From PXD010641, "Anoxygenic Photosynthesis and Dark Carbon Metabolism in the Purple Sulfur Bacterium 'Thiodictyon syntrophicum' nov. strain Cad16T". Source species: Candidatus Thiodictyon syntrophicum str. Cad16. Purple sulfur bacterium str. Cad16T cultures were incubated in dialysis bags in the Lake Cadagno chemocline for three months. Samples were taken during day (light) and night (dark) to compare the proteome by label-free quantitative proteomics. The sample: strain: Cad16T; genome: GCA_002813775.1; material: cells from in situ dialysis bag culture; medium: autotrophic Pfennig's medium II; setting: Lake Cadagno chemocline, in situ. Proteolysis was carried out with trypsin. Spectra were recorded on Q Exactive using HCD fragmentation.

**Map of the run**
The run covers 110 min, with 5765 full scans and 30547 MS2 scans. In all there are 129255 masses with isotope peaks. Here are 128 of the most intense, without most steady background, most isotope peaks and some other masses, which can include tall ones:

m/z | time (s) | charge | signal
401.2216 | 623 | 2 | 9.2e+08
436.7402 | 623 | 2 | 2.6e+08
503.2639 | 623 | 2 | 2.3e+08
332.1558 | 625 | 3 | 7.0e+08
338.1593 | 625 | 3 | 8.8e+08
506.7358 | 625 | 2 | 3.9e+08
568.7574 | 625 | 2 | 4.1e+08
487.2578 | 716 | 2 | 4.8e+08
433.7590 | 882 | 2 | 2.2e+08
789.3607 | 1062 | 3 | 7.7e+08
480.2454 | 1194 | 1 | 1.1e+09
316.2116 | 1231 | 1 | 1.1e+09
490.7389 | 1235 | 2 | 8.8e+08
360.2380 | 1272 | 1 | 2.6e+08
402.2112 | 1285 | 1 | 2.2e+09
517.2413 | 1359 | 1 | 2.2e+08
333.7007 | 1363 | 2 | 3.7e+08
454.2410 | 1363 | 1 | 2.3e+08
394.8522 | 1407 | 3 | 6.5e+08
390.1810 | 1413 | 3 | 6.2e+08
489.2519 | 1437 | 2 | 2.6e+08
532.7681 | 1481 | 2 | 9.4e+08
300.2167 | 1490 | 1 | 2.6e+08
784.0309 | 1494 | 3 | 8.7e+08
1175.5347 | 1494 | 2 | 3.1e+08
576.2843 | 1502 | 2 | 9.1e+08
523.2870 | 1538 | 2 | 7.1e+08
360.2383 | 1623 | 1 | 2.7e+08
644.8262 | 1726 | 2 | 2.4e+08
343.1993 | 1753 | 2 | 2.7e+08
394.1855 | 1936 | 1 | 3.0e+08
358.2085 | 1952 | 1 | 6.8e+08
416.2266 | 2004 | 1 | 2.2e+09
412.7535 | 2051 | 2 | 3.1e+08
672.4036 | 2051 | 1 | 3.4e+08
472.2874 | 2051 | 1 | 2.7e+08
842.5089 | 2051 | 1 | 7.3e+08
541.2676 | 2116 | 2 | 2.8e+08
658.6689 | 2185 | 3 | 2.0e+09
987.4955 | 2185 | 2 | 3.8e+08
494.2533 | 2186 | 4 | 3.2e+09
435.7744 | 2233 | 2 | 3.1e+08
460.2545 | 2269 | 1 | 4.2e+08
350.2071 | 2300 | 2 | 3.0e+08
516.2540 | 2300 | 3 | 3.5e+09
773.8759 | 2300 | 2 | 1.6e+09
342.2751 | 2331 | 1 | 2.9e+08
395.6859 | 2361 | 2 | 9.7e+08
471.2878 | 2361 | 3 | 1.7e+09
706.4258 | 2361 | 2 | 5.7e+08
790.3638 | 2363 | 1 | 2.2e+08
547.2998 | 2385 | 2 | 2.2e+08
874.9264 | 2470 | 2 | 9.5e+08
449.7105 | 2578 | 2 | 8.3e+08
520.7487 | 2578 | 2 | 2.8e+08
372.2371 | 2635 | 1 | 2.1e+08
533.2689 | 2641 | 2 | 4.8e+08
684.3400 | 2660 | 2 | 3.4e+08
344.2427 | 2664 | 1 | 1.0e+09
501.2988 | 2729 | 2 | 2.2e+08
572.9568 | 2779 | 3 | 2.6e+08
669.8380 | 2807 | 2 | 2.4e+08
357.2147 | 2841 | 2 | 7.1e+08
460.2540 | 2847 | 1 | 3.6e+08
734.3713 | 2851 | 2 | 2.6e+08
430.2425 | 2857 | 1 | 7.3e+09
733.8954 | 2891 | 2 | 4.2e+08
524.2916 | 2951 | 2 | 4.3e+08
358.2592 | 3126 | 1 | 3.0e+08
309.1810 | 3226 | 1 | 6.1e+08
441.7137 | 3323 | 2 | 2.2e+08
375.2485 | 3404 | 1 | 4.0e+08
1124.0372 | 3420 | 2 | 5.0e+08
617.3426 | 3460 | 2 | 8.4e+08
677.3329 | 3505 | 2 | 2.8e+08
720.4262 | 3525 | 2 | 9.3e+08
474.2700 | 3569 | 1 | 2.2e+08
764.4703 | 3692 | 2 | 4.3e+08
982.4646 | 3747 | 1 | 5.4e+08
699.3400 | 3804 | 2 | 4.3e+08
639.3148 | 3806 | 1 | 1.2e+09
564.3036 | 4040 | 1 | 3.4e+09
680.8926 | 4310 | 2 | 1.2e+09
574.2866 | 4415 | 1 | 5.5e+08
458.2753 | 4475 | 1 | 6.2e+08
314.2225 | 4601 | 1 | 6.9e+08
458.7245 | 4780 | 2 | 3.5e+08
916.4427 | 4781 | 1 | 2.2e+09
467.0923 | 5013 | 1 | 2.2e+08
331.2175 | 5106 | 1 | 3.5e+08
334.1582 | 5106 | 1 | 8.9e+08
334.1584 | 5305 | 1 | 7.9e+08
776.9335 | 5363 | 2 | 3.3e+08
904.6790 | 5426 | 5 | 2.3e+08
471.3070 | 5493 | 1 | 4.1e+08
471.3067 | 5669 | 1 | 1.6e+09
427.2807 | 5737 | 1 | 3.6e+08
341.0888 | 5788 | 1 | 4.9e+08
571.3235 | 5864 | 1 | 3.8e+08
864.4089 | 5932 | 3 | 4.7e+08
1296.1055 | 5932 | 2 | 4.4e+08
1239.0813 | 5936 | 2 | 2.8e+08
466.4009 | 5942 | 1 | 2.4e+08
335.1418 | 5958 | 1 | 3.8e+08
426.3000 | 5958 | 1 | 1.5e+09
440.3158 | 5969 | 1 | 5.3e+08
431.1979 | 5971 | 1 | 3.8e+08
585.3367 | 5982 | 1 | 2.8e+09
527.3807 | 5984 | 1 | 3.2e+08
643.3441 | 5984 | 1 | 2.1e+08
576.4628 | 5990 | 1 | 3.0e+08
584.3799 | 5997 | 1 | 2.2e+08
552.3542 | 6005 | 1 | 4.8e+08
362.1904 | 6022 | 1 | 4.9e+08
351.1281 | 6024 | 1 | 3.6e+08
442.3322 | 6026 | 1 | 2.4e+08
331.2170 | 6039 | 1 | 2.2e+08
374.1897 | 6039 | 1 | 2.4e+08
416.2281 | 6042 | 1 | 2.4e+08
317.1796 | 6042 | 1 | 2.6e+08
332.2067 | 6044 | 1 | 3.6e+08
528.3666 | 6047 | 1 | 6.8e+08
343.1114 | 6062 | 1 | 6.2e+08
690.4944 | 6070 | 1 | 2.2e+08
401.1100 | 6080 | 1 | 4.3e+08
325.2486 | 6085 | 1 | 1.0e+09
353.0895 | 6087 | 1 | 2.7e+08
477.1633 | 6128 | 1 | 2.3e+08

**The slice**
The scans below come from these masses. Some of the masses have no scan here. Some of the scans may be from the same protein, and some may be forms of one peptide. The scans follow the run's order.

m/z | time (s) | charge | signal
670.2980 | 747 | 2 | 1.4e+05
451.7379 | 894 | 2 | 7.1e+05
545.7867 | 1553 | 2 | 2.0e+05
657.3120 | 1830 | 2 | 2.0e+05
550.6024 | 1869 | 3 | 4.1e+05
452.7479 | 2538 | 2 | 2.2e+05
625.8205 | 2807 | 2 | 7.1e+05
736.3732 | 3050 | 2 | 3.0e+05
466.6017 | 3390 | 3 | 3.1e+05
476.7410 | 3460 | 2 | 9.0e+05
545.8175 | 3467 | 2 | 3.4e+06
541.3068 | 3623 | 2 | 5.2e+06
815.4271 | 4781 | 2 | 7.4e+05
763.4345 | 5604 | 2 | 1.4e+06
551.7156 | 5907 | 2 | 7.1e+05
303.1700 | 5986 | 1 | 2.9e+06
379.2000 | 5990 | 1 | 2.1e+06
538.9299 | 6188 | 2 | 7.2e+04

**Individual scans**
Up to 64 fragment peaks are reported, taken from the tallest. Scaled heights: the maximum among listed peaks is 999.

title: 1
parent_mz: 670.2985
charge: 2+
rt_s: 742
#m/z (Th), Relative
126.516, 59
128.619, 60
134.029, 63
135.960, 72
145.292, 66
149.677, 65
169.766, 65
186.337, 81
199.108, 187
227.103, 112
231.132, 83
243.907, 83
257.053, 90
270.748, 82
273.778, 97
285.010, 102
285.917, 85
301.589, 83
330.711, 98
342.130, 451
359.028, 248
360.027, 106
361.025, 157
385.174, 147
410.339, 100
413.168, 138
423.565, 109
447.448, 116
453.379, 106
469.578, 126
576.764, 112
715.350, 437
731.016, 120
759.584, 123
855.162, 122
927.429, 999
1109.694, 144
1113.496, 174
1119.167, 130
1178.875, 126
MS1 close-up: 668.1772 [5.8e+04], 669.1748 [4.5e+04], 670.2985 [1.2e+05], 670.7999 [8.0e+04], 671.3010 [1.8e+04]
Interpreted peaks:
  715.35 y8
  927.43 y10 +PD
  1113.50 y12 +DA
  227.10 b2 +PE
  342.13 b3 +D
  413.17 b4 +A
  199.11 a2
  385.17 a4
Best match: PEDAPDGSGPGGQR (0.90)
From: Ribosome maturation factor RimM (rimM, A0A2K8UFC2, Candidatus Thiodictyon)

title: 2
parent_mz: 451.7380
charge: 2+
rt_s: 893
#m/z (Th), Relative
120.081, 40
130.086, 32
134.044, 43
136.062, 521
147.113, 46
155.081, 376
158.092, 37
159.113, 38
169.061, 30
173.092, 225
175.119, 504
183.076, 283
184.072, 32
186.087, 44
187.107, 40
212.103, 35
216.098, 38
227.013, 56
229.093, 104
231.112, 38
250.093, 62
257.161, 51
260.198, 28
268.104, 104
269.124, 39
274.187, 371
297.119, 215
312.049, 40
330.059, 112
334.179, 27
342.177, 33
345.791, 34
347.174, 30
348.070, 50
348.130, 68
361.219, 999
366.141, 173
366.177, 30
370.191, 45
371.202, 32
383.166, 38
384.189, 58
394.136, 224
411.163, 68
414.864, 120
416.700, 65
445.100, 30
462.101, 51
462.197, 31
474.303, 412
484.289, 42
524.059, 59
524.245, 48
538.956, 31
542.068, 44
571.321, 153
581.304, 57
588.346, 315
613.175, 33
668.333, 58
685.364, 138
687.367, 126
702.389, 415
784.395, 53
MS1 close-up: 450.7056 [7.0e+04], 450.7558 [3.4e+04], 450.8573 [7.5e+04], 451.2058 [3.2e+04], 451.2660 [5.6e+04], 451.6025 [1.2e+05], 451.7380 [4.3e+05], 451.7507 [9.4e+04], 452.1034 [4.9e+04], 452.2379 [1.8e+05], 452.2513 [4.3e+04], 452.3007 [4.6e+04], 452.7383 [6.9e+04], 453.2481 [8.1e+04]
Interpreted peaks:
  175.12 y1 +R
  274.19 y2 +V
  361.22 y3 +S
  474.30 y4 +L
  588.35 y5 +N
  702.39 y6 +N
  158.09 y1-NH3
  257.16 y2-NH3
  571.32 y5-NH3
  685.36 y6-NH3
  183.08 b2-H2O
  297.12 b3-H2O
  411.16 b4-H2O
  524.25 b5-H2O
  173.09 a2
  159.11 int SV-CO
  186.09 int AN
  187.11 int SV
  229.09 int NN
  342.18 int NNL
Best match: EANNLSVR (0.99)
From: Flagellar biosynthesis protein FlgM (THSYN_11240, A0A2K8U7A9, Candidatus Thiodictyon)

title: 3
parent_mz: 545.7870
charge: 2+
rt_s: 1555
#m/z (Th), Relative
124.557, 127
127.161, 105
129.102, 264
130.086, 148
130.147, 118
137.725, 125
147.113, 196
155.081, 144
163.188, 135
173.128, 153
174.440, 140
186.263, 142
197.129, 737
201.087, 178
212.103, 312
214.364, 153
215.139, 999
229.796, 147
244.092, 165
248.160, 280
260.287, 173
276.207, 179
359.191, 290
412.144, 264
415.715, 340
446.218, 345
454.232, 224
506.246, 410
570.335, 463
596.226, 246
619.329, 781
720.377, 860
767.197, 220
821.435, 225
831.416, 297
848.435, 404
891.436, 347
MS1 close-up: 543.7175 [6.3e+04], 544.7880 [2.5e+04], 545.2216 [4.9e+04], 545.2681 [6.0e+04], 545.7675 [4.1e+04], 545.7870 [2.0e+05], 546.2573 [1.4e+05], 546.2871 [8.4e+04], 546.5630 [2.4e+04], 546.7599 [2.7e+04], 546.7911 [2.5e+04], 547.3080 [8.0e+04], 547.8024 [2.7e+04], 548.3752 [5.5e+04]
Interpreted peaks:
  147.11 y1 +K
  248.16 y2 +T
  506.25 y4 +EE
  619.33 y5 +L
  720.38 y6 +T
  848.44 y7 +Q
  129.10 y1-H2O
  130.09 y1-NH3
  359.19 y3-H2O
  831.42 y7-NH3
  415.72 y7-H2O++
  454.23 b4-H2O
  215.14 a2
Best match: EIQTLEETK (0.99)
From: Pilus assembly protein PilN (THSYN_10325, A0A2K8U7B4, Candidatus Thiodictyon)

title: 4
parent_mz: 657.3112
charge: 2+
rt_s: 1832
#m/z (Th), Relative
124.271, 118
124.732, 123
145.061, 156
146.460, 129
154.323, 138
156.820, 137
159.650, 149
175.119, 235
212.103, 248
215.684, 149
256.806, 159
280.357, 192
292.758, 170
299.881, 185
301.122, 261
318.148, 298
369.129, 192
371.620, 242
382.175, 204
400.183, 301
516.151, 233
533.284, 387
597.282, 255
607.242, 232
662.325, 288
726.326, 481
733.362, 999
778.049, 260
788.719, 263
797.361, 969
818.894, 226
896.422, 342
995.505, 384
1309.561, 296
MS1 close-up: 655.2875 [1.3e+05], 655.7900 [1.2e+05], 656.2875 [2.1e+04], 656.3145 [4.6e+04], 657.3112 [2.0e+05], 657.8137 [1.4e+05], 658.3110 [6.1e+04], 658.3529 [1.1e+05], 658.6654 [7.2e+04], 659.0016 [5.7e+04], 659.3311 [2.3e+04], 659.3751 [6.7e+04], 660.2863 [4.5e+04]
Interpreted peaks:
  175.12 y1 +R
  597.28 y5
  726.33 y6 +E
  797.36 y7 +A
  896.42 y8 +V
  533.28 y5-CH4SO
  662.33 y6-CH4SO
  733.36 y7-CH4SO
  212.10 b3-H2O
  400.18 b5-H2O
Best match: ATGSTVAEAGFM[Oxidation]R (0.90)
From: DNA topoisomerase 1 (topA, A0A2K8UBW7, Candidatus Thiodictyon)

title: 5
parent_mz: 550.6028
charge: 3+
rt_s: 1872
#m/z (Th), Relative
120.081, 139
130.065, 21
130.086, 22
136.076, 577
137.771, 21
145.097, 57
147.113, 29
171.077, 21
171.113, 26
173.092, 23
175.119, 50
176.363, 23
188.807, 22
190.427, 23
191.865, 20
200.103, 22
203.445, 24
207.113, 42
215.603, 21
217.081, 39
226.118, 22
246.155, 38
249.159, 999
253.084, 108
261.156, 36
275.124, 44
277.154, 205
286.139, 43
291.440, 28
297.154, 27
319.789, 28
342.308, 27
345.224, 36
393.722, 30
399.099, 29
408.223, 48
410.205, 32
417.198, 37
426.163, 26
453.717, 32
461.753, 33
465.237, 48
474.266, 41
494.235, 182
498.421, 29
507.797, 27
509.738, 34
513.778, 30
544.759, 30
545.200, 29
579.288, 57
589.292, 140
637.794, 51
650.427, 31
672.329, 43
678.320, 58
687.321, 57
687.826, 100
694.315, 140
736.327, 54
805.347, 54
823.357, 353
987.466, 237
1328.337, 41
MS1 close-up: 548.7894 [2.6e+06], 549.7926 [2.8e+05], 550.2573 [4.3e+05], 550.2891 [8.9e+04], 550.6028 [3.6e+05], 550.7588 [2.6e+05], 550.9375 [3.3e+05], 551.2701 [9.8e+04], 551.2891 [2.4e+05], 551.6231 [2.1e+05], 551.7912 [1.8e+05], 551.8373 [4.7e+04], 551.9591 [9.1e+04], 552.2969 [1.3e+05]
Interpreted peaks:
  175.12 y1 +R
  417.20 y6++
  987.47 y8 +PG
  494.24 y8++
  544.76 y9++ +T
  637.79 y11++ +AD
  687.32 y12++ +V
  277.15 b2 +YI
  687.83 b12++
  678.32 y5-H2O
  249.16 a2
  171.11 int VA
  286.14 int VAD
  136.08 imm(Y)
Best match: YIVADTPGHEQYTR (0.99)
From: Multifunctional fusion protein (cysN, A0A2K8UIW2, Candidatus Thiodictyon)
Looks chimeric with: ESFM[Oxidation]DEVAR (2+), giving b2 217.08, y2 246.16, y3 345.22, y4 474.27, y5 589.29, y6 736.33

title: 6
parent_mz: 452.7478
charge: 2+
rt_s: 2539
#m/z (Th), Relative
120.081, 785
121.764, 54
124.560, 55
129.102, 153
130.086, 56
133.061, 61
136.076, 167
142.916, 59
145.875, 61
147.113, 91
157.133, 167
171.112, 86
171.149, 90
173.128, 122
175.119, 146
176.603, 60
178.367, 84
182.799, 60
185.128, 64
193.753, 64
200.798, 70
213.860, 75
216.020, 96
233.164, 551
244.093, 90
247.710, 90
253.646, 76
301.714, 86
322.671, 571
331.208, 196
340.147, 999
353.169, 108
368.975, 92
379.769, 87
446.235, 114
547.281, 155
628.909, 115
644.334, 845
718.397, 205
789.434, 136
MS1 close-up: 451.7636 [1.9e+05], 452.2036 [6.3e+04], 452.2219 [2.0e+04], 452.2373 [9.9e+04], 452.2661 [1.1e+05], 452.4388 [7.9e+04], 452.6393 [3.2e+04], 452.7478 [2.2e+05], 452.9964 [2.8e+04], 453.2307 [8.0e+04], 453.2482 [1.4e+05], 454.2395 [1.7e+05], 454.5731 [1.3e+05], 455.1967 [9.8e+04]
Interpreted peaks:
  175.12 y1 +R
  331.21 y3 +VG
  446.24 y4 +D
  547.28 y5 +T
  644.33 y6 +P
  322.67 y6++
  233.16 a2
  120.08 imm(F)
Best match: FLPTDVGR (0.90)
From: DNA topoisomerase 1 (topA, A0A2K8UBW7, Candidatus Thiodictyon)

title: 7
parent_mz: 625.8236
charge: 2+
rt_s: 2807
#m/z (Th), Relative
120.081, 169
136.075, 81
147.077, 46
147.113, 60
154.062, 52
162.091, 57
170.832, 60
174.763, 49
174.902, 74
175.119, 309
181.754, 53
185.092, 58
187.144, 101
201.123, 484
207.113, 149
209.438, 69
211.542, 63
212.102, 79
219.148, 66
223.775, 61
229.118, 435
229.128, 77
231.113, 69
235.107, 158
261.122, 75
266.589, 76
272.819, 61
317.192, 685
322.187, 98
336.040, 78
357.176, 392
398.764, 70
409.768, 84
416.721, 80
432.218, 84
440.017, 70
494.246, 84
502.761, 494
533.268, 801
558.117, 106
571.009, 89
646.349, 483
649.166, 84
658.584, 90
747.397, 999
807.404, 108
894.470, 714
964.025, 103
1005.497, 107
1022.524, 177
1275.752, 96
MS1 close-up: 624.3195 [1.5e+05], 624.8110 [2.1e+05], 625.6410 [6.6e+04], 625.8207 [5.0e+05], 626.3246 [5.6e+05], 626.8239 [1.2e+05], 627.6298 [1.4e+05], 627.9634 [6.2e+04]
Interpreted peaks:
  175.12 y1 +R
  317.19 y3 +AA
  432.22 y4 +D
  533.27 y5 +T
  646.35 y6 +I
  747.40 y7 +T
  894.47 y8 +F
  1022.52 y9 +Q
  229.12 b2 +VE
  357.18 b3 +Q
  229.13 y2-NH3
  502.76 y9-H2O++
  201.12 a2
  120.08 imm(F)
Best match: VEQFTITDAAR (0.99)
From: DNA topoisomerase 1 (topA, A0A2K8UBW7, Candidatus Thiodictyon)

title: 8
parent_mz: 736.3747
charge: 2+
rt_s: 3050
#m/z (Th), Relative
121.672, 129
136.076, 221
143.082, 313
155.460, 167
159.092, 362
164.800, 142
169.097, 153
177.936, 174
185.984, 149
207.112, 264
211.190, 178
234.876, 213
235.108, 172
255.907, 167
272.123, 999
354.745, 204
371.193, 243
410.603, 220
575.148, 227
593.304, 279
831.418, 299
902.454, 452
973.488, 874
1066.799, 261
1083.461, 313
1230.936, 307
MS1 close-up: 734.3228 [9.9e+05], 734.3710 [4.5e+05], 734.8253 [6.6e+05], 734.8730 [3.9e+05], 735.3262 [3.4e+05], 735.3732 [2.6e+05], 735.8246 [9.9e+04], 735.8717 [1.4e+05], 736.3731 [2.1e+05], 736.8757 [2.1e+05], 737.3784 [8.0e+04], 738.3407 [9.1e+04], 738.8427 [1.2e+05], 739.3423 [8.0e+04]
Interpreted peaks:
  831.42 y8
  902.45 y9 +A
  973.49 y10 +A
  143.08 b2 +AA
  272.12 b3 +E
  371.19 b4 +V
Best match: AAEVQAALEQAADGK (0.90)
From: DNA topoisomerase 1 (topA, A0A2K8UBW7, Candidatus Thiodictyon)

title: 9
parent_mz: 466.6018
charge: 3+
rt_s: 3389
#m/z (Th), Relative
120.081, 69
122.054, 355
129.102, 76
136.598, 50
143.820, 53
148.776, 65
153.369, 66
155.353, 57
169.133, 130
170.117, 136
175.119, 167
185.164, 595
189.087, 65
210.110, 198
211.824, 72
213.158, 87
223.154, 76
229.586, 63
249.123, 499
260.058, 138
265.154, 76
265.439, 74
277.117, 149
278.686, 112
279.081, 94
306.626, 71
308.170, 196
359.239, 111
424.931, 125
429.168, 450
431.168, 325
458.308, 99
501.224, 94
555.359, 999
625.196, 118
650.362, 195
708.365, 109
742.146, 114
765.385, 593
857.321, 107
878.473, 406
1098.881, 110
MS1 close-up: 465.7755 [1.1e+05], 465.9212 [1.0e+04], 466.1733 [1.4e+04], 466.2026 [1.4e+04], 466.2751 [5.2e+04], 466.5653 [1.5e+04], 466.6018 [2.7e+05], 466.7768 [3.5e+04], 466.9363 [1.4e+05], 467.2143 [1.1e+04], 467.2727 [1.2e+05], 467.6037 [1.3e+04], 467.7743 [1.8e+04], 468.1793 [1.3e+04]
Interpreted peaks:
  175.12 y1 +R
  650.36 y6
  765.39 y7 +D
  878.47 y8 +I
  213.16 b2 +LV
  185.16 a2
  308.17 int LGH
Best match: LVLGHIDGVYGVR (0.85)
From: Ribosome maturation factor RimM (rimM, A0A2K8UFC2, Candidatus Thiodictyon)

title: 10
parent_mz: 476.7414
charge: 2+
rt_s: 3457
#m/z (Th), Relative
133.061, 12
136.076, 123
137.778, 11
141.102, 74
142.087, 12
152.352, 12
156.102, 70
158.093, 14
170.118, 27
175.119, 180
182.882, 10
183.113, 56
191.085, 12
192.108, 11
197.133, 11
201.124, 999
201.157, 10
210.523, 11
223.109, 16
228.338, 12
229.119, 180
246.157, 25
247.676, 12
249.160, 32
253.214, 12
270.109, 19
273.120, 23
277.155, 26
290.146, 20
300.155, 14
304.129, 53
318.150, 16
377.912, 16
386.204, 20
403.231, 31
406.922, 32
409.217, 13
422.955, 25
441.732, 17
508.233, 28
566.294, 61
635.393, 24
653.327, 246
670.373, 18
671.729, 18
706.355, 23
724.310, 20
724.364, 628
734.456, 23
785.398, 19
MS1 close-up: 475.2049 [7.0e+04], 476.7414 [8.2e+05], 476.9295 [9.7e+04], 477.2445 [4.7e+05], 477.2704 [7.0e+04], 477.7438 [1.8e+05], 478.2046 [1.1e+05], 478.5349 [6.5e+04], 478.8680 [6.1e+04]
Interpreted peaks:
  175.12 y1 +R
  290.15 y2 +D
  403.23 y3 +L
  566.29 y4 +Y
  653.33 y5 +S
  724.36 y6 +A
  229.12 b2 +DI
  300.16 b3 +A
  158.09 y1-NH3
  273.12 y2-NH3
  386.20 y3-NH3
  706.36 y6-H2O
  201.12 a2
  249.16 int YL-CO
  277.16 int YL
  136.08 imm(Y)
Best match: DIASYLDR (0.99)
From: Multifunctional fusion protein (cysN, A0A2K8UIW2, Candidatus Thiodictyon)
Looks chimeric with: M[Oxidation]AVLLSFR (2+), giving b3 318.15, y3 409.22, y5 635.39, y6 734.46

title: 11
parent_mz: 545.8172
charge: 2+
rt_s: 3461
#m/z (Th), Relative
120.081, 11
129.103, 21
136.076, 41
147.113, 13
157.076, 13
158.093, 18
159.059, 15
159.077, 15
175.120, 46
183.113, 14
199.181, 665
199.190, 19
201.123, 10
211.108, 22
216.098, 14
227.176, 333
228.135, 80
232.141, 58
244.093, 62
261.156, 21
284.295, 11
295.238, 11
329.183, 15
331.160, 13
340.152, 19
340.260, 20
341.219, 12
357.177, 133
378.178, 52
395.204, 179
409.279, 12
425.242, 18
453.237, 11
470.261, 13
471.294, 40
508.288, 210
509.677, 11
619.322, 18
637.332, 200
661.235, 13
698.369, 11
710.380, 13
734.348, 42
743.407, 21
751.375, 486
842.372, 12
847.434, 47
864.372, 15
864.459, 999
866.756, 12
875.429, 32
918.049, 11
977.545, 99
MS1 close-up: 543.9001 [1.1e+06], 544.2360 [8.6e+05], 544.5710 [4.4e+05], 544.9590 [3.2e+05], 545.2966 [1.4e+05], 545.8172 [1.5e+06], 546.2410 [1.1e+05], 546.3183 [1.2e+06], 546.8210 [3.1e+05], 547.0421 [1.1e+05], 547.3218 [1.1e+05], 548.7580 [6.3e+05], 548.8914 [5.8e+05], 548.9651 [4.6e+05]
Interpreted peaks:
  175.12 y1 +R
  232.14 y2 +G
  395.20 y3 +Y
  508.29 y4 +I
  637.33 y5 +E
  751.38 y6 +N
  864.46 y7 +L
  977.55 y8 +I
  227.18 b2 +II
  340.26 b3 +L
  158.09 y1-NH3
  378.18 y3-NH3
  619.32 y5-H2O
  734.35 y6-NH3
  847.43 y7-NH3
  199.18 a2
  216.10 int NE-CO
  228.14 int LN
  244.09 int NE
  341.22 int ILN
  357.18 int LNE
  470.26 int ILNE
  136.08 imm(Y)
Best match: IILNEIYGR (0.99)
From: Uncharacterized protein (THSYN_06800, A0A2K8U5L5, Candidatus Thiodictyon)

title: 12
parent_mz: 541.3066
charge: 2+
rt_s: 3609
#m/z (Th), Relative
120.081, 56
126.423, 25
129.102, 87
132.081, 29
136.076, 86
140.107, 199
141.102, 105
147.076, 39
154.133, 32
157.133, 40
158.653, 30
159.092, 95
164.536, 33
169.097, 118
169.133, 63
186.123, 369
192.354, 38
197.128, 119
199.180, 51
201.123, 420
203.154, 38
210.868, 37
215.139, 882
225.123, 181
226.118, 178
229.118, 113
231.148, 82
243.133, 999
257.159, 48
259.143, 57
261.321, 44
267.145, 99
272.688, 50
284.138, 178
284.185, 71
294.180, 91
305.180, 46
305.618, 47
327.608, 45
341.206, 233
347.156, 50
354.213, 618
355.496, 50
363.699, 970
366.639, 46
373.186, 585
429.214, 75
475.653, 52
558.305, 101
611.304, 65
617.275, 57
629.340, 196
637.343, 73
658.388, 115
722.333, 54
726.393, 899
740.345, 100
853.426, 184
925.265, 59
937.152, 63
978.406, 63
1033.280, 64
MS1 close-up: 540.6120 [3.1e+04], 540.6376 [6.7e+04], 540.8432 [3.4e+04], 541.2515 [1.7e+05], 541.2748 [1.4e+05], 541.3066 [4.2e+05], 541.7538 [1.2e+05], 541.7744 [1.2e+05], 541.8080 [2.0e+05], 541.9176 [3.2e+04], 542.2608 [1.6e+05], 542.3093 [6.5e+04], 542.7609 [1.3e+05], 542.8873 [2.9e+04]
Interpreted peaks:
  373.19 y3 +PWA
  558.31 y5 +GK
  629.34 y6 +A
  726.39 y7 +P
  363.70 y7++
  243.13 b2 +EL
  225.12 b2-H2O
  215.14 a2
  141.10 int PA-CO
  169.10 int PA
  186.12 int GK
  226.12 int PAG
  257.16 int AGK
  284.14 int PW
  354.21 int PAGK
  637.34 int PAGKPW
  159.09 imm(W)
Best match: ELLPAGKPWA (0.99)
From: Uncharacterized protein (THSYN_06800, A0A2K8U5L5, Candidatus Thiodictyon)

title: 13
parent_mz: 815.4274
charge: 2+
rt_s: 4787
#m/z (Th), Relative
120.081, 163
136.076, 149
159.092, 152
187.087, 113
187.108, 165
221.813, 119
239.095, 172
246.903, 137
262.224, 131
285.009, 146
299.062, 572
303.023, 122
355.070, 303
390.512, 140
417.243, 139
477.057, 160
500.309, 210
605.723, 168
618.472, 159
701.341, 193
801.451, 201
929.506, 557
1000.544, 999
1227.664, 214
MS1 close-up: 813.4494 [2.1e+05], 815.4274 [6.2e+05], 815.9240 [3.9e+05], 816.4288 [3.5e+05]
Interpreted peaks:
  417.24 y3 +EIR
  801.45 y7
  929.51 y8 +Q
  1000.54 y9 +A
  1227.66 y11 +NL
  701.34 b7
  187.11 int SV
Best match: TDSVNLAQEAIAEIR (0.90)
From: DNA topoisomerase 1 (topA, A0A2K8UBW7, Candidatus Thiodictyon)

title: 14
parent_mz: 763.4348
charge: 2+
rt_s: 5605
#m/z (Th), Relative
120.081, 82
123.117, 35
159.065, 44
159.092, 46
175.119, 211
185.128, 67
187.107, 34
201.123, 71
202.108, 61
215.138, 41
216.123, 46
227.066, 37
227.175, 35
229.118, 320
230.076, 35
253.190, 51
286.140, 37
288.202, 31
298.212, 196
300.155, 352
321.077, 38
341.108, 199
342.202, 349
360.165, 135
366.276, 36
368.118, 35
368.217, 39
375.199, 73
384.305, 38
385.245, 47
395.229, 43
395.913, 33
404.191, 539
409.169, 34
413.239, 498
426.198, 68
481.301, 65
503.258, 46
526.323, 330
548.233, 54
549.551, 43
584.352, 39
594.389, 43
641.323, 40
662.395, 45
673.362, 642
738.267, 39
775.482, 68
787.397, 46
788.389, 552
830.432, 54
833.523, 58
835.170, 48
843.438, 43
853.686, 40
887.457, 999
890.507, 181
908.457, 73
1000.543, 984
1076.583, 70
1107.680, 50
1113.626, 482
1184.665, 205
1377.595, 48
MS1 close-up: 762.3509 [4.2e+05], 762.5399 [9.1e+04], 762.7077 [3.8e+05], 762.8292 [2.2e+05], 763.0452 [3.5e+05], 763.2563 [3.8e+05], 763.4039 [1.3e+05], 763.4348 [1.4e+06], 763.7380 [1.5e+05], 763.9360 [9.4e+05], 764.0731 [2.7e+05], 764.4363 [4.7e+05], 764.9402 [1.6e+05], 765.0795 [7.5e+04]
Interpreted peaks:
  175.12 y1 +R
  375.20 y3 +AE
  503.26 y4 +Q
  673.36 y6 +GL
  788.39 y7 +D
  887.46 y8 +V
  1000.54 y9 +L
  1113.63 y10 +L
  1184.67 y11 +A
  229.12 b2 +ID
  342.20 b3 +L
  413.24 b4 +A
  526.32 b5 +L
  395.23 b4-H2O
  201.12 a2
  385.25 a4
  185.13 int LA
  227.18 int LL
  286.14 int DGL
  298.21 int LAL
  300.16 int DLA
Best match: IDLALLVDGLQAER (0.99)
From: Multifunctional fusion protein (cysN, A0A2K8UIW2, Candidatus Thiodictyon)

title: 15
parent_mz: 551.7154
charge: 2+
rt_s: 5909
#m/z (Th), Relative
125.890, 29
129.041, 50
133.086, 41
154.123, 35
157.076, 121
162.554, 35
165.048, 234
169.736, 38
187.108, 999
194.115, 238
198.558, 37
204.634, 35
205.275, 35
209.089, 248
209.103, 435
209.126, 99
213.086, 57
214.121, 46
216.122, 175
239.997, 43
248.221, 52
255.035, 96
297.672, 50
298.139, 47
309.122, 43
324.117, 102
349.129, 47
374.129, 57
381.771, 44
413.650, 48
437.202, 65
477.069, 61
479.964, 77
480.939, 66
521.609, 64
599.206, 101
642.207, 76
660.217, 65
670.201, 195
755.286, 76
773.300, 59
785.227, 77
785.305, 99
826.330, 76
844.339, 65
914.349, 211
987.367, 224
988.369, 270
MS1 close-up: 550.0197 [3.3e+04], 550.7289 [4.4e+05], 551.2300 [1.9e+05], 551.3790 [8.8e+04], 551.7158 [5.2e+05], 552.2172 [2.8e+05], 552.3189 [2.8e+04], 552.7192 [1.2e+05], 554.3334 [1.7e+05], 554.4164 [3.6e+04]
Interpreted peaks: no ion series assigned
Best match: not identified

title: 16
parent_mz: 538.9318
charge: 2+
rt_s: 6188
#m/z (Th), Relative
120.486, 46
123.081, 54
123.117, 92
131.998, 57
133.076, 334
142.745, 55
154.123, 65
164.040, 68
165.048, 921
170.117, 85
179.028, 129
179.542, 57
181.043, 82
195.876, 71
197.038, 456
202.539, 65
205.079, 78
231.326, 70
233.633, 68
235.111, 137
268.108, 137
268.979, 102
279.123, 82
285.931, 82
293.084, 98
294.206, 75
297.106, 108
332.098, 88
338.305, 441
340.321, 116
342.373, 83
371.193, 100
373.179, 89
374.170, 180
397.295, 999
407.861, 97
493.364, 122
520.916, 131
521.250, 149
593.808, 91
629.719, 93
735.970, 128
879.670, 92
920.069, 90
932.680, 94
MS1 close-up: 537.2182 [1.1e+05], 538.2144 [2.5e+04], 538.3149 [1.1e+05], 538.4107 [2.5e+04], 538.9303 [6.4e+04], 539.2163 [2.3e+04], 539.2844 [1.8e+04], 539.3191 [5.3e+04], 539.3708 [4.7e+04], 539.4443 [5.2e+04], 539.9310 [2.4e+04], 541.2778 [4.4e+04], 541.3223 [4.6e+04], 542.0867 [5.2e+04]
Interpreted peaks: no ion series assigned
Best match: none found

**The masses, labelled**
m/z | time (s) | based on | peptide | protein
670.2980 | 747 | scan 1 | PEDAPDGSGPGGQR | rimM
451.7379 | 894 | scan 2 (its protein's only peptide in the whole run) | EANNLSVR | Flagellar biosynthesis protein FlgM (A0A2K8U7A9) (rests on one peptide)
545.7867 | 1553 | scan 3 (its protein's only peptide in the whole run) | EIQTLEETK | Pilus assembly protein PilN (A0A2K8U7B4) (rests on one peptide)
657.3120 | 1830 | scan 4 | ATGSTVAEAGFM[Oxidation]R | topA
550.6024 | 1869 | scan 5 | YIVADTPGHEQYTR | cysN
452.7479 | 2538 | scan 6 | FLPTDVGR | topA
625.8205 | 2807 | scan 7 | VEQFTITDAAR | topA
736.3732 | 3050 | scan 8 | AAEVQAALEQAADGK | topA
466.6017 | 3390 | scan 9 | LVLGHIDGVYGVR | rimM
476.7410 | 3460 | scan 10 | DIASYLDR | cysN
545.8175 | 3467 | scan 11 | IILNEIYGR | Uncharacterized protein (A0A2K8U5L5)
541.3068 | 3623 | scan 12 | ELLPAGKPWA | Uncharacterized protein (A0A2K8U5L5)
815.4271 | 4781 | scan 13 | TDSVNLAQEAIAEIR | topA
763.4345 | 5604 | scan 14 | IDLALLVDGLQAER | cysN
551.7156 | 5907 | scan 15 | no label | -
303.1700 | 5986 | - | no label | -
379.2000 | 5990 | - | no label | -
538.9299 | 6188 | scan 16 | no label | -

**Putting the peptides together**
- Scans 1 and 9: 2 peptides of Ribosome maturation factor RimM (rimM, A0A2K8UFC2, Candidatus Thiodictyon). These scans cover residues 2-28 of its 175 residues.
- Scans 4, 6, 7, 8 and 13: 5 peptides of DNA topoisomerase 1 (topA, A0A2K8UBW7, Candidatus Thiodictyon). These scans cover residues 218-243, 308-322, 413-425 and 512-519 of its 768 residues.
- Scans 5, 10 and 14: 3 peptides of Multifunctional fusion protein (cysN, A0A2K8UIW2, Candidatus Thiodictyon). These scans cover residues 8-15, 70-83 and 103-116 of its 624 residues.
- Scans 11 and 12: 2 peptides of Uncharacterized protein (THSYN_06800, A0A2K8U5L5, Candidatus Thiodictyon). These scans cover residues 169-187 of its 187 residues.